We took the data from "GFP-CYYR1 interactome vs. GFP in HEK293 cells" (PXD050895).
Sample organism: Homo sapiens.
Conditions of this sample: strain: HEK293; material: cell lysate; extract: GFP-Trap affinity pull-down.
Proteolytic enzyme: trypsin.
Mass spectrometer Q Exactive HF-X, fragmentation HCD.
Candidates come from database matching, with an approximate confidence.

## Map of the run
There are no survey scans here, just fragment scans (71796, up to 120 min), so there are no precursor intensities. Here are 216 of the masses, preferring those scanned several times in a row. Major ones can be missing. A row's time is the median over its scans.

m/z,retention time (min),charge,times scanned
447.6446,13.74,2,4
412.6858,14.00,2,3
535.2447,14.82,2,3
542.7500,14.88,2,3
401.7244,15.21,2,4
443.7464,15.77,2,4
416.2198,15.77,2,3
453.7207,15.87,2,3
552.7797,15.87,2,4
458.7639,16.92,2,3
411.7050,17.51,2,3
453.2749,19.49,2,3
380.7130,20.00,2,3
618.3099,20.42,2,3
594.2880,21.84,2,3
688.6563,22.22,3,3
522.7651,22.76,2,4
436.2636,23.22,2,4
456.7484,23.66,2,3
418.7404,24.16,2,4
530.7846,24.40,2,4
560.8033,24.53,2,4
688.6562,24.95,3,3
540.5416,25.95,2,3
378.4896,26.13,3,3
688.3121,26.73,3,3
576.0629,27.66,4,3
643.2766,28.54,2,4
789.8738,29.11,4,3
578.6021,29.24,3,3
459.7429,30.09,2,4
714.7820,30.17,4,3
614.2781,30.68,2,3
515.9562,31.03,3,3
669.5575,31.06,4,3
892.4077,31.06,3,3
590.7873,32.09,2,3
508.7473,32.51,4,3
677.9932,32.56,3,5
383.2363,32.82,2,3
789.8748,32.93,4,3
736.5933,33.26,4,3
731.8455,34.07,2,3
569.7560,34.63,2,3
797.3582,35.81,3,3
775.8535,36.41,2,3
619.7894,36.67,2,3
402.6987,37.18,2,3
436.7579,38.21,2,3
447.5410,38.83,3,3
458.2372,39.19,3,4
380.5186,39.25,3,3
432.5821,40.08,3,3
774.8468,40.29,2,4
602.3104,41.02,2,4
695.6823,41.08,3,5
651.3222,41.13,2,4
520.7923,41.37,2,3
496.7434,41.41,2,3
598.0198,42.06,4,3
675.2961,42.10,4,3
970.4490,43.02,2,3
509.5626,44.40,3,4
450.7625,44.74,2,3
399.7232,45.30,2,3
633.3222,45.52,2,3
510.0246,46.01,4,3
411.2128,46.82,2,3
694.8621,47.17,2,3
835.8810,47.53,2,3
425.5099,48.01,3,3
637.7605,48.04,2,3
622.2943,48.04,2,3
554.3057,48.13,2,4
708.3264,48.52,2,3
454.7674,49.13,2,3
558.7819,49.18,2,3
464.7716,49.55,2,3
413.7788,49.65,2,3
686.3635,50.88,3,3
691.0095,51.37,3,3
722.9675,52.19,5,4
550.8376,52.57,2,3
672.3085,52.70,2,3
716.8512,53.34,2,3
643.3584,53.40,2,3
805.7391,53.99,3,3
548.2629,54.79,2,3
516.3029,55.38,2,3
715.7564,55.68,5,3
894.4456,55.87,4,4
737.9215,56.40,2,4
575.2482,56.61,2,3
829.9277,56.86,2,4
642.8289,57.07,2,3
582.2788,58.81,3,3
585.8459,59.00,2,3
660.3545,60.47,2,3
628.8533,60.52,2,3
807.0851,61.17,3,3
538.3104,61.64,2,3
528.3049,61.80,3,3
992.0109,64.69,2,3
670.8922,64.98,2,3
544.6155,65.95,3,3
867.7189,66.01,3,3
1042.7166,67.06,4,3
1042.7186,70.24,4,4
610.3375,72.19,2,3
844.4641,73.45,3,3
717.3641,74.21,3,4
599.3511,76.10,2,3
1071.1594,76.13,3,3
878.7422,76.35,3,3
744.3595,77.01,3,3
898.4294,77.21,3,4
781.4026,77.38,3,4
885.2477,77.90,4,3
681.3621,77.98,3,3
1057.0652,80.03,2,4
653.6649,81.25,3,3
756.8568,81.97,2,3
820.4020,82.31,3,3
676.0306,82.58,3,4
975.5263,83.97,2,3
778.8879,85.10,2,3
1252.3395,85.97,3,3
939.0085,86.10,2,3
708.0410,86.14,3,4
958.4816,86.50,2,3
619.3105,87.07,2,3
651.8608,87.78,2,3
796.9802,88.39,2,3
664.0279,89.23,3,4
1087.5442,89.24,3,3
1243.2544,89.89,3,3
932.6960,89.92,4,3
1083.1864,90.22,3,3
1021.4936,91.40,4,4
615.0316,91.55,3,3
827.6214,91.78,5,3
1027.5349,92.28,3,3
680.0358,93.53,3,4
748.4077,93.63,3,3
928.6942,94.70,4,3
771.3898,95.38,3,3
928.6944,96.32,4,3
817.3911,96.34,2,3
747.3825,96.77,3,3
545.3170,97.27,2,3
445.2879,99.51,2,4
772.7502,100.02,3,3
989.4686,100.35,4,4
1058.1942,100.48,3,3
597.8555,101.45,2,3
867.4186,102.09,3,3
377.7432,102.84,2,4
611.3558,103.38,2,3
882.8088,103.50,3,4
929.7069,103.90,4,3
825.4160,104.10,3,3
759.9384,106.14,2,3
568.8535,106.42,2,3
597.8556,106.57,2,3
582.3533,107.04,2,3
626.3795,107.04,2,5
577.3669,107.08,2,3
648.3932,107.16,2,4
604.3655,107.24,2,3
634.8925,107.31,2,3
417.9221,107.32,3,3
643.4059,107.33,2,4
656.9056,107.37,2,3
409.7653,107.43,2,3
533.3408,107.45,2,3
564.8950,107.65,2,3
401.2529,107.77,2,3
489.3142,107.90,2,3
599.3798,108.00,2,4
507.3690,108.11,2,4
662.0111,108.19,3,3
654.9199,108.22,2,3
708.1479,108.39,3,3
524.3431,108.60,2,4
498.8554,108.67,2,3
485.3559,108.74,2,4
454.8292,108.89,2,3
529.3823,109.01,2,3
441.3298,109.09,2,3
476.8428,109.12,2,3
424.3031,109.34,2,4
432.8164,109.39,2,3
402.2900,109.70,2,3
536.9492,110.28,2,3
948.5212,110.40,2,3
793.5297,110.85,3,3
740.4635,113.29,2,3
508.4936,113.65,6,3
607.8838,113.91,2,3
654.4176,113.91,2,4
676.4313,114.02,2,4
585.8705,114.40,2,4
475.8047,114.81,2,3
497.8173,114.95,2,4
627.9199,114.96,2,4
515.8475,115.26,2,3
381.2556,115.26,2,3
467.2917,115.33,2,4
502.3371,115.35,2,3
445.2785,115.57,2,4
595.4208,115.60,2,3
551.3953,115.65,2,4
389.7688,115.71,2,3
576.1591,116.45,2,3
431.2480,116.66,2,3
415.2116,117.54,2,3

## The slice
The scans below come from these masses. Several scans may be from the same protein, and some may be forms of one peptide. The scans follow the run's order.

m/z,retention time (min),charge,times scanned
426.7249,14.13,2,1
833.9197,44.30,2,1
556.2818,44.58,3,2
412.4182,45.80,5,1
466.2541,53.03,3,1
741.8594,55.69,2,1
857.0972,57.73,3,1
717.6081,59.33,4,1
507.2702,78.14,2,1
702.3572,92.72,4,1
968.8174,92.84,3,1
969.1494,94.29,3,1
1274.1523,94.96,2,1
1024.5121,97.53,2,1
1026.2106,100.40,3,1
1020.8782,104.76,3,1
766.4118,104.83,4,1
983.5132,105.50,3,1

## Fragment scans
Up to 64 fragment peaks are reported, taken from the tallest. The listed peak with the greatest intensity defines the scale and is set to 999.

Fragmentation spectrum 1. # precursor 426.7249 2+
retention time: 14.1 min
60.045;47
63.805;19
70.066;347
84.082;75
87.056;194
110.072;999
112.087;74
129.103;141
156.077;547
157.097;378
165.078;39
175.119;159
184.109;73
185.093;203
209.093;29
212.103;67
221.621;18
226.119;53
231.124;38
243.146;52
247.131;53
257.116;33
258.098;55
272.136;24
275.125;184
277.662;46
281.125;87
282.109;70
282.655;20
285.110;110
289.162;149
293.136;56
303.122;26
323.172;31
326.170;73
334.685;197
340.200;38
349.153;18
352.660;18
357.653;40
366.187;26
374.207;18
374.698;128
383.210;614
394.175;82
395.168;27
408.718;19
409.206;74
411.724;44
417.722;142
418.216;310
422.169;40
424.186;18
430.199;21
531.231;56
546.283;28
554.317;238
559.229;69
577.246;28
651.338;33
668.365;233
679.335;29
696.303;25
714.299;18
Peak assignments: 175.119 -> y1 +R, 289.162 -> y2 +N, 554.317 -> y4 +KH, 277.662 -> y4++, 668.365 -> y5 +N, 334.685 -> y5++, 383.210 -> y6++ +P, 185.093 -> b2 +SP, 272.136 -> y2-NH3, 651.338 -> y5-NH3, 326.170 -> y5-NH3++, 374.698 -> y6-NH3++, 281.125 -> b3-H2O, 282.109 -> b3-NH3, 546.283 -> b5-H2O, 60.045 -> a1, 157.097 -> a2, 417.722 -> precursor-H2O++, 418.216 -> precursor-NH3++, 184.109 -> internal PN-CO, 212.103 -> internal PN, 243.146 -> internal NK, 340.200 -> internal PNK, 70.066 -> immonium P, 84.082 -> immonium K-NH3, 87.056 -> immonium N, 110.072 -> immonium H, 112.087 -> immonium R-NH3
Interpretation: SPNKHNR - almost certain, 99%

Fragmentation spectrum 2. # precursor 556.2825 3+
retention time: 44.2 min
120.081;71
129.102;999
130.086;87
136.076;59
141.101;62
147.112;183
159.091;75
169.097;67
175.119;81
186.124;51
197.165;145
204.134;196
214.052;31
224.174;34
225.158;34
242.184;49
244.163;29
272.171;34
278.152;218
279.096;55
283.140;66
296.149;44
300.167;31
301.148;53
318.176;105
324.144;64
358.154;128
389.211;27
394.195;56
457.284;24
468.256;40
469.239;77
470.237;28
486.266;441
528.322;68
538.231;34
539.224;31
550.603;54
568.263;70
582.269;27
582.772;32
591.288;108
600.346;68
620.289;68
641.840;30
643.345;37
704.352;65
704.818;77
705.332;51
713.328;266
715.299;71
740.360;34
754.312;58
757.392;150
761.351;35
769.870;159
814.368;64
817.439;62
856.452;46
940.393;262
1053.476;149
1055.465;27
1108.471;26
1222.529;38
Peak assignments: 147.112 -> y1 +K, 204.134 -> y2 +G, 318.176 -> y3 +N, 389.211 -> y4 +A, 486.266 -> y5 +P, 301.148 -> y6++ +D, 620.289 -> y11++, 713.328 -> y12++ +W, 769.870 -> y13++ +L, 242.184 -> b2 +KL, 591.288 -> b9++, 129.102 -> y1-H2O, 130.086 -> y1-NH3, 186.124 -> y2-H2O, 300.167 -> y3-H2O, 469.239 -> y5-NH3, 704.818 -> y12-NH3++, 761.351 -> y13-NH3++, 224.174 -> b2-H2O, 225.158 -> b2-NH3, 468.256 -> b4-NH3, 582.772 -> b9-NH3++, 550.603 -> precursor-NH3+++, 283.140 -> internal PAN, 582.269 -> internal DRYF, 120.081 -> immonium F, 136.076 -> immonium Y, 159.091 -> immonium W
Interpretation: KLWGDRYFDPANGK - almost certain, 99%
Probably mixed in: HWPFM[+15.9949]VVNDAGRPK, charge 3, m/z 557.28; its peaks: 244.163 -> y2, 324.144 -> b2, 457.284 -> y4, 528.322 -> y5, 568.263 -> b4, 643.345 -> y6, 715.299 -> b5, 757.392 -> y7, 814.368 -> b6

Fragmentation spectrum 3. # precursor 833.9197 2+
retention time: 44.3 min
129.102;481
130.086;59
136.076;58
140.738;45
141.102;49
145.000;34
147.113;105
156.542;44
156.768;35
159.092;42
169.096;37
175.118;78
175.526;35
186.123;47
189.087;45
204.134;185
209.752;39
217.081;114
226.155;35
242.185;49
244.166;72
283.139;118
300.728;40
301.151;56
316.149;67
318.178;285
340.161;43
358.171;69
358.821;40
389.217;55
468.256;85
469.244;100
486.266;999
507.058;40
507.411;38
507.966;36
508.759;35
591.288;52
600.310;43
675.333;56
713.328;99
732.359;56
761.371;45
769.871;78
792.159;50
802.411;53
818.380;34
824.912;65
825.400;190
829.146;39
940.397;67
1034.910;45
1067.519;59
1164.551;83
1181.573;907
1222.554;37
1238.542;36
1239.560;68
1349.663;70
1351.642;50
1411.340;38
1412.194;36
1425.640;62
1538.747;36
The same neutral mass as scan 2, in a different charge state and at about the same time. The peaks in common include scan 2's b9++, y1, y2, y3, y4, y5, y12++ and y13++.
Peak assignments: 147.113 -> y1 +K, 204.134 -> y2 +G, 318.178 -> y3 +N, 389.217 -> y4 +A, 486.266 -> y5 +P, 1067.519 -> y9, 1239.560 -> y11 +GD, 1425.640 -> y12 +W, 713.328 -> y12++, 1538.747 -> y13 +L, 769.871 -> y13++, 242.185 -> b2 +KL, 600.310 -> b5 +WGD, 1181.573 -> b9, 591.288 -> b9++, 1349.663 -> b11 +PA, 675.333 -> b11++, 732.359 -> b12++ +N, 129.102 -> y1-H2O, 130.086 -> y1-NH3, 186.123 -> y2-H2O, 301.151 -> y3-NH3, 469.244 -> y5-NH3, 1222.554 -> y11-NH3, 761.371 -> y13-NH3++, 468.256 -> b4-NH3, 1164.551 -> b9-NH3, 824.912 -> precursor-H2O++, 825.400 -> precursor-NH3++, 141.102 -> internal PA-CO, 169.096 -> internal PA, 283.139 -> internal PAN, 340.161 -> internal PANG, 136.076 -> immonium Y, 159.092 -> immonium W
Interpretation: KLWGDRYFDPANGK - almost certain, 99%

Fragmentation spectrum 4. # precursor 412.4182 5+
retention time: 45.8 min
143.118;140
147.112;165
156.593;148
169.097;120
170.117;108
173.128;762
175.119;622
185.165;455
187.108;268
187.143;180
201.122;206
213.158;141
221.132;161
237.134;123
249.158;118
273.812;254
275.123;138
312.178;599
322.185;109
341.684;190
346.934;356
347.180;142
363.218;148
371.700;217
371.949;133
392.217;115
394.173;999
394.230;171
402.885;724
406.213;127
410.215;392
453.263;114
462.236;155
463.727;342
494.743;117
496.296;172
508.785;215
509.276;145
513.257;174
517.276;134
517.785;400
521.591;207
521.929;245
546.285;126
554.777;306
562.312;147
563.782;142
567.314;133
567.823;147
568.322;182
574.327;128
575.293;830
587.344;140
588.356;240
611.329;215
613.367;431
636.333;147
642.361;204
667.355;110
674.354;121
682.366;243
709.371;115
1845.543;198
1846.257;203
Peak assignments: 175.119 -> y1 +R, 312.178 -> y2 +H, 156.593 -> y2++, 496.296 -> y4 +AI, 611.329 -> y5 +D, 682.366 -> y6 +A, 341.684 -> y6++, 410.215 -> y7++ +H, 273.812 -> y7+++, 517.276 -> y9++ +TL, 462.236 -> y12+++ +HDV, 575.293 -> b5, 674.354 -> b6 +V, 406.213 -> b7++ +H, 463.727 -> b8++ +D, 513.257 -> b9++ +V, 563.782 -> b10++ +T, 521.591 -> b14+++, 554.777 -> b10-H2O++, 322.185 -> internal LHA, 521.929 -> b14+++ iso1
Interpretation: GVRFDVHDVTLHADAIHR - almost certain, 99%

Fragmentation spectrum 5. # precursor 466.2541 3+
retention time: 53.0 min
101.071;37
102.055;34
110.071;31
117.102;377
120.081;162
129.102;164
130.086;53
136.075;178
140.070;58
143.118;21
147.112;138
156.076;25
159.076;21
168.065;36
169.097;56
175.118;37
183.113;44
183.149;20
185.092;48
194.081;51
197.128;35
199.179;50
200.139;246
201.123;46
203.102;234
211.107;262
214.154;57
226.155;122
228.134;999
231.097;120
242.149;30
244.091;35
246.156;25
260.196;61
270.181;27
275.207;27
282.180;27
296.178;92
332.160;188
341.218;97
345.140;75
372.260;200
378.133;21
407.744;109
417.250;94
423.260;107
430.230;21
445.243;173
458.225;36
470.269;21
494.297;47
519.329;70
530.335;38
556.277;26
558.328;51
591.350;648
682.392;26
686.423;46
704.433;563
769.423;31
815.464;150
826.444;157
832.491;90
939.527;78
Peak assignments: 147.112 -> y1 +K, 275.207 -> y2 +K, 372.260 -> y3 +P, 519.329 -> y4 +F, 682.392 -> y5 +Y, 769.423 -> y6 +S, 826.444 -> y7 +G, 939.527 -> y8 +L, 470.269 -> y8++, 231.097 -> b2 +TE, 345.140 -> b3 +N, 458.225 -> b4 +L, 129.102 -> y1-H2O, 130.086 -> y1-NH3, 203.102 -> a2, 430.230 -> a4, 102.055 -> immonium E, 120.081 -> immonium F, 136.075 -> immonium Y
Interpretation: TENLLGSYFPKK - almost certain, 99%
Probably mixed in: VQLPAYLK, charge 2, m/z 466.28; its peaks: 228.134 -> b2, 260.196 -> y2, 341.218 -> b3, 423.260 -> y3, 494.297 -> y4, 591.350 -> y5, 704.433 -> y6, 832.491 -> y7

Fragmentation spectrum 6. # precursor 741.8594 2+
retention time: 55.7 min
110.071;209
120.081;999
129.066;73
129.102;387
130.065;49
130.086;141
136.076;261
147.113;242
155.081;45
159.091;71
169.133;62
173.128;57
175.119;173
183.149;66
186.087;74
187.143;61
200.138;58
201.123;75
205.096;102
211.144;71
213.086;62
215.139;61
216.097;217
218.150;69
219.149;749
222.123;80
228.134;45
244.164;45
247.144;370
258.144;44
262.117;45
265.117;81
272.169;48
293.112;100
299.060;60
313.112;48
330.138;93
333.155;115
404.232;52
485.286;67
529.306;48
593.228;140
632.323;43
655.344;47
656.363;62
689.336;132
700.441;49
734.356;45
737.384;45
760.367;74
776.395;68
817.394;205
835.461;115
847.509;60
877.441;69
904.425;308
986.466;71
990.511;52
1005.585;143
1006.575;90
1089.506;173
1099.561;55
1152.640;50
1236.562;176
Peak assignments: 147.113 -> y1 +K, 877.441 -> y8, 990.511 -> y9 +L, 293.112 -> b2 +YE, 129.102 -> y1-H2O, 130.086 -> y1-NH3, 258.144 -> y2-NH3, 265.117 -> a2, 136.076 -> immonium Y
Interpretation: YEEALMAAEISQK - highly likely, 90%

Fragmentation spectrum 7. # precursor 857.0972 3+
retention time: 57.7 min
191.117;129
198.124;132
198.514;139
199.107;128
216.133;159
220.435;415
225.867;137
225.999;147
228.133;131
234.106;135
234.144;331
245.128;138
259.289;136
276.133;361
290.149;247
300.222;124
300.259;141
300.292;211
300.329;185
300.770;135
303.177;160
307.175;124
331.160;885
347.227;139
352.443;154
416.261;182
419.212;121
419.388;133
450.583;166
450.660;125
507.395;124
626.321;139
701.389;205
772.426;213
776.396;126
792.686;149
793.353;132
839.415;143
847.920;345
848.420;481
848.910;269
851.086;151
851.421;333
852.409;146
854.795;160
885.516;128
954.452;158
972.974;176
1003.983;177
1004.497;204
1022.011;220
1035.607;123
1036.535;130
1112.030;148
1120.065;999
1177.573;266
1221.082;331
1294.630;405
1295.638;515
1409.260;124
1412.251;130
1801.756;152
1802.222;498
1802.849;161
Peak assignments: 234.144 -> y2 +SK, 347.227 -> y3 +L, 1022.011 -> y18++, 1120.065 -> y20++ +PV, 1177.573 -> y21++ +D, 1221.082 -> y22++ +S, 216.133 -> b2 +KS, 331.160 -> b3 +D, 954.452 -> b17++, 1003.983 -> b18++ +V, 1112.030 -> b20++ +LC, 198.124 -> b2-H2O, 199.107 -> b2-NH3, 851.086 -> precursor-H2O+++, 851.421 -> precursor-NH3+++
Interpretation: KSDPVVSYRETVSEESNVLCLSK - highly likely, 90%

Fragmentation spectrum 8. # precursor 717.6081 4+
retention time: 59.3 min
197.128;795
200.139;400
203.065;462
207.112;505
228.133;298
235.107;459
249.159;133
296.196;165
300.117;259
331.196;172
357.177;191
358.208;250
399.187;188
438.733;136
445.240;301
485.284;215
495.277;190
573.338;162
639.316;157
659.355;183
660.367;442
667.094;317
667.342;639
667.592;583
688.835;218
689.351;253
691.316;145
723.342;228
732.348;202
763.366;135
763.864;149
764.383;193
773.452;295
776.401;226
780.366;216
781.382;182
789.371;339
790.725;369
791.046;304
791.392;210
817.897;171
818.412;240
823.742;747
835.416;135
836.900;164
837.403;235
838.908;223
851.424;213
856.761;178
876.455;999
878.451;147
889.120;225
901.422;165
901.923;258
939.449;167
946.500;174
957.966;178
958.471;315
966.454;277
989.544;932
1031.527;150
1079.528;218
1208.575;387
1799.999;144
Peak assignments: 358.208 -> y3 +PNK, 445.240 -> y4 +S, 573.338 -> y5 +K, 660.367 -> y6 +S, 773.452 -> y7 +L, 876.455 -> y8 +C, 438.733 -> y8++, 989.544 -> y9 +L, 495.277 -> y9++, 817.897 -> y15++, 790.725 -> y21+++, 823.742 -> y22+++ +V, 856.761 -> y23+++ +V, 889.120 -> y24+++ +P, 667.094 -> y24++++, 203.065 -> b2 +SD, 300.117 -> b3 +P, 399.187 -> b4 +V, 837.403 -> b23+++, 296.196 -> internal PVV, 667.342 -> y24++++ iso1, 667.592 -> y24++++ iso2
Interpretation: SDPVVSYRETVSEESNVLCLSKSPNK - highly likely, 90%

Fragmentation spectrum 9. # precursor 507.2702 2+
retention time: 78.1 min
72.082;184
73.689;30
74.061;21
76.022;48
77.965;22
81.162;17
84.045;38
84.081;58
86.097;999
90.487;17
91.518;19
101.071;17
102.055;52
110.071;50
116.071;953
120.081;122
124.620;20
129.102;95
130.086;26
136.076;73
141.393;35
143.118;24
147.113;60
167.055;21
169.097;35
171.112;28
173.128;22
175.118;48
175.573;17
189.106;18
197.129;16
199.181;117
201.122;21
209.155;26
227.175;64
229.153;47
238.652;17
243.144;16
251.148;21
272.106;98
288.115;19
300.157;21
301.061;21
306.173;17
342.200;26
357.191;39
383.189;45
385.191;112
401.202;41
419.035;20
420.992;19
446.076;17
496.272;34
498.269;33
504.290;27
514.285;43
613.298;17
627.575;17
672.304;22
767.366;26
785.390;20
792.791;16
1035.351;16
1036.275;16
Peak assignments: 116.071 -> y1 +P, 229.153 -> y2 +L, 227.175 -> b2 +IL, 342.200 -> b3 +D, 514.285 -> b5 +AT, 785.390 -> b8 +PAC, 385.191 -> y4-H2O, 496.272 -> b5-H2O, 767.366 -> b8-H2O, 199.181 -> a2, 498.269 -> precursor-H2O++, 169.097 -> internal PA, 272.106 -> internal PAC, 300.157 -> internal LDA, 401.202 -> internal LDAT, 74.061 -> immonium T, 86.097 -> immonium L/I
Interpretation: ILDATPACLP - highly likely, 95%

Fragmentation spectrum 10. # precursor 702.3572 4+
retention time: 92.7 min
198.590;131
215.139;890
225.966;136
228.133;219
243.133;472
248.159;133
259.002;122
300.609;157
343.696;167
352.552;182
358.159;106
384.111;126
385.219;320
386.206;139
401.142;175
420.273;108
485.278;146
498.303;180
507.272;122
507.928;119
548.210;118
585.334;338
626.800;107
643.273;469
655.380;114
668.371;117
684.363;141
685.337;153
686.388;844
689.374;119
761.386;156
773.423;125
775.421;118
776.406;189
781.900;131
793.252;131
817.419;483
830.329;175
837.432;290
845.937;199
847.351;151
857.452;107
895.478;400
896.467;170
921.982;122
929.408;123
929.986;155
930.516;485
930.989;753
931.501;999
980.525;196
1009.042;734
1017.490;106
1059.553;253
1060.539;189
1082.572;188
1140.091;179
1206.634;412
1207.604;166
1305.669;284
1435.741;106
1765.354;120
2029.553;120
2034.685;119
Peak assignments: 248.159 -> y2 +TK, 385.219 -> y3 +H, 498.303 -> y4 +L, 585.334 -> y5 +S, 686.388 -> y6 +T, 343.696 -> y6++, 817.419 -> y7 +M, 930.516 -> y8 +L, 1059.553 -> y9 +E, 1206.634 -> y10 +F, 1305.669 -> y11 +V, 845.937 -> y14++ +QEK, 895.478 -> y15++ +V, 930.989 -> y16++ +A, 980.525 -> y17++ +V, 1009.042 -> y18++ +G, 1082.572 -> y19++ +F, 243.133 -> b2 +IE, 358.159 -> b3 +D, 643.273 -> b6 +GNN, 847.351 -> b8 +FG, 668.371 -> y6-H2O, 837.432 -> y14-NH3++, 921.982 -> y16-H2O++, 830.329 -> b8-NH3, 929.408 -> b9-NH3, 215.139 -> a2, 228.133 -> internal VQ, 386.206 -> internal QEK, 401.142 -> internal DGNN
Interpretation: IEDGNNFGVAVQEKVFELMTSLHTK - almost certain, 99%

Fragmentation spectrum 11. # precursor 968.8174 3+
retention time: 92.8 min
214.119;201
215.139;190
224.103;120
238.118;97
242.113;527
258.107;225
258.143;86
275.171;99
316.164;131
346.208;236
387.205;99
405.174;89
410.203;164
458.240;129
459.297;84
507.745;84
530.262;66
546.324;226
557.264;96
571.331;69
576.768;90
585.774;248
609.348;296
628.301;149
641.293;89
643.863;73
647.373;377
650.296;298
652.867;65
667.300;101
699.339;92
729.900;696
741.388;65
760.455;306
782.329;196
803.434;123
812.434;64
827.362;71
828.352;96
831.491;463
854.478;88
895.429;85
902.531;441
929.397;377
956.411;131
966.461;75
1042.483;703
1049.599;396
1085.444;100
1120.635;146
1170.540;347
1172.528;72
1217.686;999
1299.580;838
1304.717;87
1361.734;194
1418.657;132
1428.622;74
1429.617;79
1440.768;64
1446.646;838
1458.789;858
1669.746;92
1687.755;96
Peak assignments: 275.171 -> y2 +QK, 346.208 -> y3 +A, 546.324 -> y5 +SI, 647.373 -> y6 +T, 760.455 -> y7 +L, 831.491 -> y8 +A, 902.531 -> y9 +A, 1049.599 -> y10 +F, 1120.635 -> y11 +A, 1217.686 -> y12 +P, 609.348 -> y12++, 1304.717 -> y13 +S, 652.867 -> y13++, 1361.734 -> y14 +G, 1458.789 -> y15 +P, 729.900 -> y15++, 803.434 -> y16++ +F, 215.139 -> b2 +TL, 667.300 -> b6, 782.329 -> b7 +D, 929.397 -> b8 +F, 1042.483 -> b9 +I, 1170.540 -> b10 +Q, 585.774 -> b10++, 1299.580 -> b11 +E, 650.296 -> b11++, 1446.646 -> b12 +F, 1687.755 -> b15 +PGS, 258.143 -> y2-NH3, 643.863 -> y13-H2O++, 576.768 -> b10-H2O++, 641.293 -> b11-H2O++, 1429.617 -> b12-NH3, 1669.746 -> b15-H2O, 1418.657 -> a12, 224.103 -> internal PGS-H2O, 242.113 -> internal PGS, 258.107 -> internal QE, 316.164 -> internal PAF, 405.174 -> internal QEF, 410.203 -> internal PGSPA, 458.240 -> internal PAFAA
Interpretation: TLEEGHDFIQEFPGSPAFAALTSIAQK - almost certain, 99%

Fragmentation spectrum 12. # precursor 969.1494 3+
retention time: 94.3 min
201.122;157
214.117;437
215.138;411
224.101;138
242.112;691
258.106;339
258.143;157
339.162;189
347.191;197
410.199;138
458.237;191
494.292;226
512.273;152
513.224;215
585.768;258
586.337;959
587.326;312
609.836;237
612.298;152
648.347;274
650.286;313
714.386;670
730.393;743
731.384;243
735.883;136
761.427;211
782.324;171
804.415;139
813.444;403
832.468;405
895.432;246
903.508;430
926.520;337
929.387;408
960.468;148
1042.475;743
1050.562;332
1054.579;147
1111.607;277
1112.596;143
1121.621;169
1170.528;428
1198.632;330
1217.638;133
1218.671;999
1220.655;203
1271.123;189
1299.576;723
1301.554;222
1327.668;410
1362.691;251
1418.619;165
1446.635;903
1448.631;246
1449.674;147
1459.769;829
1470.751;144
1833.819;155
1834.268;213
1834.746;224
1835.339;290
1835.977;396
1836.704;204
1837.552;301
Relative to scan 11, this peptide measures about 1.00 Da heavier. Recurring here: scan 11's b7, b8, b9, b10, b10++, b11, b11++ and b12. Moved by the same mass, divided by the ion's charge: scan 11's y8 to 832.468, y9 to 903.508, y11 to 1121.621, y12 to 1218.671, y12++ to 609.836.
Peak assignments: 347.191 -> y3 +AQ[+0.9840]K, 648.347 -> y6 +TSI, 761.427 -> y7 +L, 832.468 -> y8 +A, 903.508 -> y9 +A, 1050.562 -> y10 +F, 1121.621 -> y11 +A, 1218.671 -> y12 +P, 609.836 -> y12++, 1362.691 -> y14 +GS, 1459.769 -> y15 +P, 730.393 -> y15++, 215.138 -> b2 +TL, 782.324 -> b7, 929.387 -> b8 +F, 1042.475 -> b9 +I, 1170.528 -> b10 +Q, 585.768 -> b10++, 1299.576 -> b11 +E, 650.286 -> b11++, 1446.635 -> b12 +F, 258.143 -> y2-H2O, 1271.123 -> b24-H2O++, 201.122 -> internal SI, 224.101 -> internal PGS-H2O, 242.112 -> internal PGS, 258.106 -> internal QE, 339.162 -> internal PGSP, 410.199 -> internal PGSPA, 458.237 -> internal PAFAA
Interpretation: TLEEGHDFIQEFPGSPAFAALTSIAQ[+0.9840]K - almost certain, 98%

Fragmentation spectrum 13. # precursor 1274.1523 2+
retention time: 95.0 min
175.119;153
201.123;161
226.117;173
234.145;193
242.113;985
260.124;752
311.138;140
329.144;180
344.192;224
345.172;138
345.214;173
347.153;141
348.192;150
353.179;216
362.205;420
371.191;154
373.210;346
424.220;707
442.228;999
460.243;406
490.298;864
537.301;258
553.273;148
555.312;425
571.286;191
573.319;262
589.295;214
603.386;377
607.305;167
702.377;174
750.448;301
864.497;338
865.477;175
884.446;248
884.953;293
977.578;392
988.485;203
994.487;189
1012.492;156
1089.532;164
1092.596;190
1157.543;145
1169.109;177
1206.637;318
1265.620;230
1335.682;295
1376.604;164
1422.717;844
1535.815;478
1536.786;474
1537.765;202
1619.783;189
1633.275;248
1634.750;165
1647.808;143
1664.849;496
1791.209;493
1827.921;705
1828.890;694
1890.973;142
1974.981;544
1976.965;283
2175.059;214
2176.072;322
Peak assignments: 234.145 -> y2 +SK, 362.205 -> y3 +Q, 490.298 -> y4 +K, 603.386 -> y5 +I, 750.448 -> y6 +F, 864.497 -> y7 +N, 977.578 -> y8 +L, 1092.596 -> y9 +D, 1206.637 -> y10 +N, 1335.682 -> y11 +E, 1422.717 -> y12 +S, 1535.815 -> y13 +L, 1664.849 -> y14 +E, 1827.921 -> y15 +Y, 1974.981 -> y16 +F, 2175.059 -> y18 +SL, 260.124 -> b3 +STA, 373.210 -> b4 +I, 460.243 -> b5 +S, 573.319 -> b6 +L, 1012.492 -> b9 +FYE, 344.192 -> y3-H2O, 345.172 -> y3-NH3, 1647.808 -> y14-NH3, 242.113 -> b3-H2O, 442.228 -> b5-H2O, 555.312 -> b6-H2O, 702.377 -> b7-H2O, 994.487 -> b9-H2O, 345.214 -> a4, 1265.620 -> precursor-NH3++, 201.123 -> internal IS, 311.138 -> internal FY, 348.192 -> internal SLF, 424.220 -> internal LFY, 2176.072 -> y18 iso1
Interpretation: STAISLFYELSENDLNFIKQSK - almost certain, 99%

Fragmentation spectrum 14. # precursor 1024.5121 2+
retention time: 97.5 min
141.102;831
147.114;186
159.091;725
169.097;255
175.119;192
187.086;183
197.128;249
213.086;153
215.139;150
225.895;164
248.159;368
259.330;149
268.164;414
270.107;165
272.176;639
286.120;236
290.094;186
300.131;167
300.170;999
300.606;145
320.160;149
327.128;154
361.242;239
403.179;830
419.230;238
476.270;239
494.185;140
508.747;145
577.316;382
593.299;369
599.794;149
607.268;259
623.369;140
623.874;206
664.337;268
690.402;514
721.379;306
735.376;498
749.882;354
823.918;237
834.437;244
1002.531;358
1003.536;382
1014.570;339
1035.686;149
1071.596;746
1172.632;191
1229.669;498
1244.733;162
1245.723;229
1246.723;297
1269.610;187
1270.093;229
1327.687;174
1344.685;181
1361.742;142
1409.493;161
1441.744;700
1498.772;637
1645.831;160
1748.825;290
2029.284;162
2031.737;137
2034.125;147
Peak assignments: 147.114 -> y1 +K, 248.159 -> y2 +T, 361.242 -> y3 +I, 476.270 -> y4 +D, 577.316 -> y5 +T, 690.402 -> y6 +L, 1014.570 -> y9 +PNI, 1071.596 -> y10 +G, 1172.632 -> y11 +T, 1229.669 -> y12 +G, 1344.685 -> y13 +D, 1441.744 -> y14 +P, 721.379 -> y14++, 1498.772 -> y15 +G, 749.882 -> y15++, 1645.831 -> y16 +F, 1748.825 -> y17 +C, 300.170 -> b2 +IW, 403.179 -> b3 +C, 607.268 -> b5 +FG, 1327.687 -> y13-NH3, 664.337 -> y13-NH3++, 272.176 -> a2, 197.128 -> internal LT-H2O, 213.086 -> internal PD, 215.139 -> internal LT, 270.107 -> internal GPD, 290.094 -> internal WC, 327.128 -> internal GPDG, 494.185 -> internal WCFG, 159.091 -> immonium W
Interpretation: IWCFGPDGTGPNILTDITK - almost certain, 99%

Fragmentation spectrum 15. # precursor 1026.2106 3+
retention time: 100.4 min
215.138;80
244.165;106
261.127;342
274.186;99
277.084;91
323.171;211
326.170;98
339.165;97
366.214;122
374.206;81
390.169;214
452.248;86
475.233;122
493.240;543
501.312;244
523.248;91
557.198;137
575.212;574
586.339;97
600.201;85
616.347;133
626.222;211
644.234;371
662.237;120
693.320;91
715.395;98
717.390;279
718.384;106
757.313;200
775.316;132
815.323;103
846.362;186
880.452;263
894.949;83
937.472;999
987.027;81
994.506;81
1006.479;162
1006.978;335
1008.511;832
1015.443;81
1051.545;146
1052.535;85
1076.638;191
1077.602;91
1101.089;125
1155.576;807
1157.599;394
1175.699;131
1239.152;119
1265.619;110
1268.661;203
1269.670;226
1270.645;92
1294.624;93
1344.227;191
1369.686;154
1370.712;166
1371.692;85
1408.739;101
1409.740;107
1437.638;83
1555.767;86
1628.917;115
Peak assignments: 1076.638 -> y10, 1175.699 -> y11 +V, 1628.917 -> y15, 987.027 -> y18++ +IQC, 1051.545 -> y19++ +E, 1101.089 -> y20++ +V, 1239.152 -> y22++ +YL, 1344.227 -> y24++ +PI, 1408.739 -> y25++ +E, 261.127 -> b2 +LM[+15.9949], 390.169 -> b3 +E, 326.170 -> b3-CH4SO
Interpretation: LM[+15.9949]EPIYLVEIQCPEQVVGGIYGVLNRK - highly likely, 90%

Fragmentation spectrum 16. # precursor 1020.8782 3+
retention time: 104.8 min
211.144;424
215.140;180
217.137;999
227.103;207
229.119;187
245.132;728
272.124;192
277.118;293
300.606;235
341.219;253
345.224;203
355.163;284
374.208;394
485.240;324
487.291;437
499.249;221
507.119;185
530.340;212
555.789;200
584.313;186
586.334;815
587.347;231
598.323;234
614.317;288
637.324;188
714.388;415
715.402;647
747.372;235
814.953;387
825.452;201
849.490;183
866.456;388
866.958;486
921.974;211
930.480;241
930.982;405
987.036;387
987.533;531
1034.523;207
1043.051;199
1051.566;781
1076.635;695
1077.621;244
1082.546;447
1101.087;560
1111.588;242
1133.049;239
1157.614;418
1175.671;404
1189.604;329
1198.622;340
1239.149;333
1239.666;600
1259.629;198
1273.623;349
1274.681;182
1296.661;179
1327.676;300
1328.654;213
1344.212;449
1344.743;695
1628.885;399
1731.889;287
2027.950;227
Compared with scan 15, the neutral mass is about 16.00 Da lighter. Recurring here: scan 15's y10, y15, y18++, y19++, y20++, y22++ and y24++. Moved by the same mass: that scan's b2 to 245.132.
Peak assignments: 530.340 -> y4, 849.490 -> y7 +YGV, 1076.635 -> y10 +GGI, 1175.671 -> y11 +V, 1628.885 -> y15, 814.953 -> y15++, 1731.889 -> y16 +C, 866.456 -> y16++, 930.480 -> y17++ +Q, 987.036 -> y18++ +I, 1051.566 -> y19++ +E, 1101.087 -> y20++ +V, 1157.614 -> y21++ +L, 1239.149 -> y22++ +Y, 1344.212 -> y24++ +PI, 245.132 -> b2 +LM, 584.313 -> b5 +EPI, 747.372 -> b6 +Y, 921.974 -> y17-NH3++, 1043.051 -> y19-NH3++, 217.137 -> a2, 374.208 -> internal PIY, 487.291 -> internal PIYL, 715.402 -> internal PIYLVE, 866.958 -> y16++ iso1, 930.982 -> y17++ iso1, 987.533 -> y18++ iso1
Interpretation: LMEPIYLVEIQCPEQVVGGIYGVLNRK - almost certain, 99%

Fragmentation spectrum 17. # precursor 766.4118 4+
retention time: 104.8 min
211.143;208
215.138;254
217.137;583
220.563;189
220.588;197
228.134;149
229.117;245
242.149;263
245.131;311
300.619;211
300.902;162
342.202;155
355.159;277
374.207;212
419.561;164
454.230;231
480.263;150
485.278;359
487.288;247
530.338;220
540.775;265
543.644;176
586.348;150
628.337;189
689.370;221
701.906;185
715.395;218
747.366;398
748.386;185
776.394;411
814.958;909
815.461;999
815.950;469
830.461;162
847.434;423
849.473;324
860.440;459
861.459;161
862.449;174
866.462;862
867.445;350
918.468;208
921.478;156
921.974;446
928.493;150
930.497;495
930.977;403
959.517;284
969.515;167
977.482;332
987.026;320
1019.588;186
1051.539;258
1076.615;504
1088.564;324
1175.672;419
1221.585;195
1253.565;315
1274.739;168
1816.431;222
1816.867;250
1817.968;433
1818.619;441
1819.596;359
Peak assignments: 530.338 -> y4, 849.473 -> y7 +YGV, 1019.588 -> y9 +GI, 1076.615 -> y10 +G, 1175.672 -> y11 +V, 1274.739 -> y12 +V, 701.906 -> y13++ +Q, 814.958 -> y15++ +PE, 543.644 -> y15+++, 866.462 -> y16++ +C, 930.497 -> y17++ +Q, 987.026 -> y18++ +I, 1051.539 -> y19++ +E, 245.131 -> b2 +LM, 747.366 -> b6, 860.440 -> b7 +L, 959.517 -> b8 +V, 1088.564 -> b9 +E, 921.478 -> y17-H2O++, 921.974 -> y17-NH3++, 217.137 -> a2, 228.134 -> internal GGI, 342.202 -> internal LVE, 355.159 -> internal PEQ, 374.207 -> internal PIY, 454.230 -> internal PEQV, 487.288 -> internal PIYL, 715.395 -> internal PIYLVE, 815.461 -> y15++ iso1
Interpretation: LMEPIYLVEIQCPEQVVGGIYGVLNRK at M+2 - almost certain, 99%

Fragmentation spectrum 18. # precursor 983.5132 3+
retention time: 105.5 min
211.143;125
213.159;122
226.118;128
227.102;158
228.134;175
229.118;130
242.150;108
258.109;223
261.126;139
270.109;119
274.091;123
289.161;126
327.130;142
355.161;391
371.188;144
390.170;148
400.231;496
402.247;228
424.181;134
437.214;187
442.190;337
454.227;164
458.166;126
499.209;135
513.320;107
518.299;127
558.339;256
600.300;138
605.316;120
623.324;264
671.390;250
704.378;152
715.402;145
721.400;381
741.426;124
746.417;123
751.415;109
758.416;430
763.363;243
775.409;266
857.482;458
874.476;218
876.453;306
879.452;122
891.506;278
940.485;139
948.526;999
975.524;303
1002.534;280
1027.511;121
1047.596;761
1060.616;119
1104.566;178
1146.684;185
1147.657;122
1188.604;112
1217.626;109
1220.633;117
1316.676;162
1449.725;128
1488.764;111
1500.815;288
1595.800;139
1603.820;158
Relative to scan 15, the neutral mass is about 128.09 Da lighter. Shared peaks include scan 15's b2 and b3. Moved by the same mass: that scan's y10 to 948.526 (y9 here), y11 to 1047.596 (y10 here), y15 to 1500.815 (y14 here).
Peak assignments: 289.161 -> y2 +NR, 402.247 -> y3 +L, 558.339 -> y5 +GV, 721.400 -> y6 +Y, 891.506 -> y8 +GI, 948.526 -> y9 +G, 1047.596 -> y10 +V, 1500.815 -> y14, 1603.820 -> y15 +C, 261.126 -> b2 +LM[+15.9949], 390.170 -> b3 +E, 600.300 -> b5 +PI, 763.363 -> b6 +Y, 876.453 -> b7 +L, 975.524 -> b8 +V, 1104.566 -> b9 +E, 704.378 -> y6-NH3, 874.476 -> y8-NH3, 211.143 -> internal PI, 213.159 -> internal LV, 227.102 -> internal EP, 228.134 -> internal QV, 229.118 -> internal VE, 242.150 -> internal IQ, 258.109 -> internal EQ, 355.161 -> internal PEQ, 454.227 -> internal PEQV, 715.402 -> internal PIYLVE
Interpretation: LM[+15.9949]EPIYLVEIQCPEQVVGGIYGVLNR - almost certain, 99%

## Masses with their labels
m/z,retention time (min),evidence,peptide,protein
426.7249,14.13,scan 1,SPNKHNR,EEF2
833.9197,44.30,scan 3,KLWGDRYFDPANGK,EEF2
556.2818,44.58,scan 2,KLWGDRYFDPANGK,EEF2
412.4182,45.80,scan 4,GVRFDVHDVTLHADAIHR,EEF2
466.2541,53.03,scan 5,TENLLGSYFPKK,PSME1
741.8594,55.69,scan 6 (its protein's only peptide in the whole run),YEEALMAAEISQK,VPS41 (rests on one peptide)
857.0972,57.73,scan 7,KSDPVVSYRETVSEESNVLCLSK,EEF2
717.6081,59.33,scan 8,SDPVVSYRETVSEESNVLCLSKSPNK,EEF2
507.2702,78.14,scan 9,ILDATPACLP,NUBP2
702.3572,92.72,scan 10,IEDGNNFGVAVQEKVFELMTSLHTK,PSME1
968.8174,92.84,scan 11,TLEEGHDFIQEFPGSPAFAALTSIAQK,NUBP2
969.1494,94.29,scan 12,TLEEGHDFIQEFPGSPAFAALTSIAQ[+0.9840]K,NUBP2
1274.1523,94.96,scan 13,STAISLFYELSENDLNFIKQSK,EEF2
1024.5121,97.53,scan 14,IWCFGPDGTGPNILTDITK,EEF2
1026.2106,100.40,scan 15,LM[+15.9949]EPIYLVEIQCPEQVVGGIYGVLNRK,EEF2
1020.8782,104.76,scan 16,LMEPIYLVEIQCPEQVVGGIYGVLNRK,EEF2
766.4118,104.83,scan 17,LMEPIYLVEIQCPEQVVGGIYGVLNRK at M+2,EEF2
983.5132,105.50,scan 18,LM[+15.9949]EPIYLVEIQCPEQVVGGIYGVLNR,EEF2

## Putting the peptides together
- Scans 1, 2, 3, 4, 7, 8, 13, 14, 15, 16, 17 and 18: 9 peptides of Elongation factor 2 (EEF2, P13639). These scans cover residues 72-93, 259-272, 572-601, 649-667, 699-716 and 740-766 of its 858 residues.
- Scans 5 and 10: 2 peptides of Proteasome activator complex subunit 1 (PSME1, Q06323). These scans cover residues 25-36 and 142-166 of its 249 residues.
- Scans 9, 11 and 12: 2 peptides of Cytosolic Fe-S cluster assembly factor NUBP2 (NUBP2, Q9Y5Y2). These scans cover residues 235-271 of its 271 residues.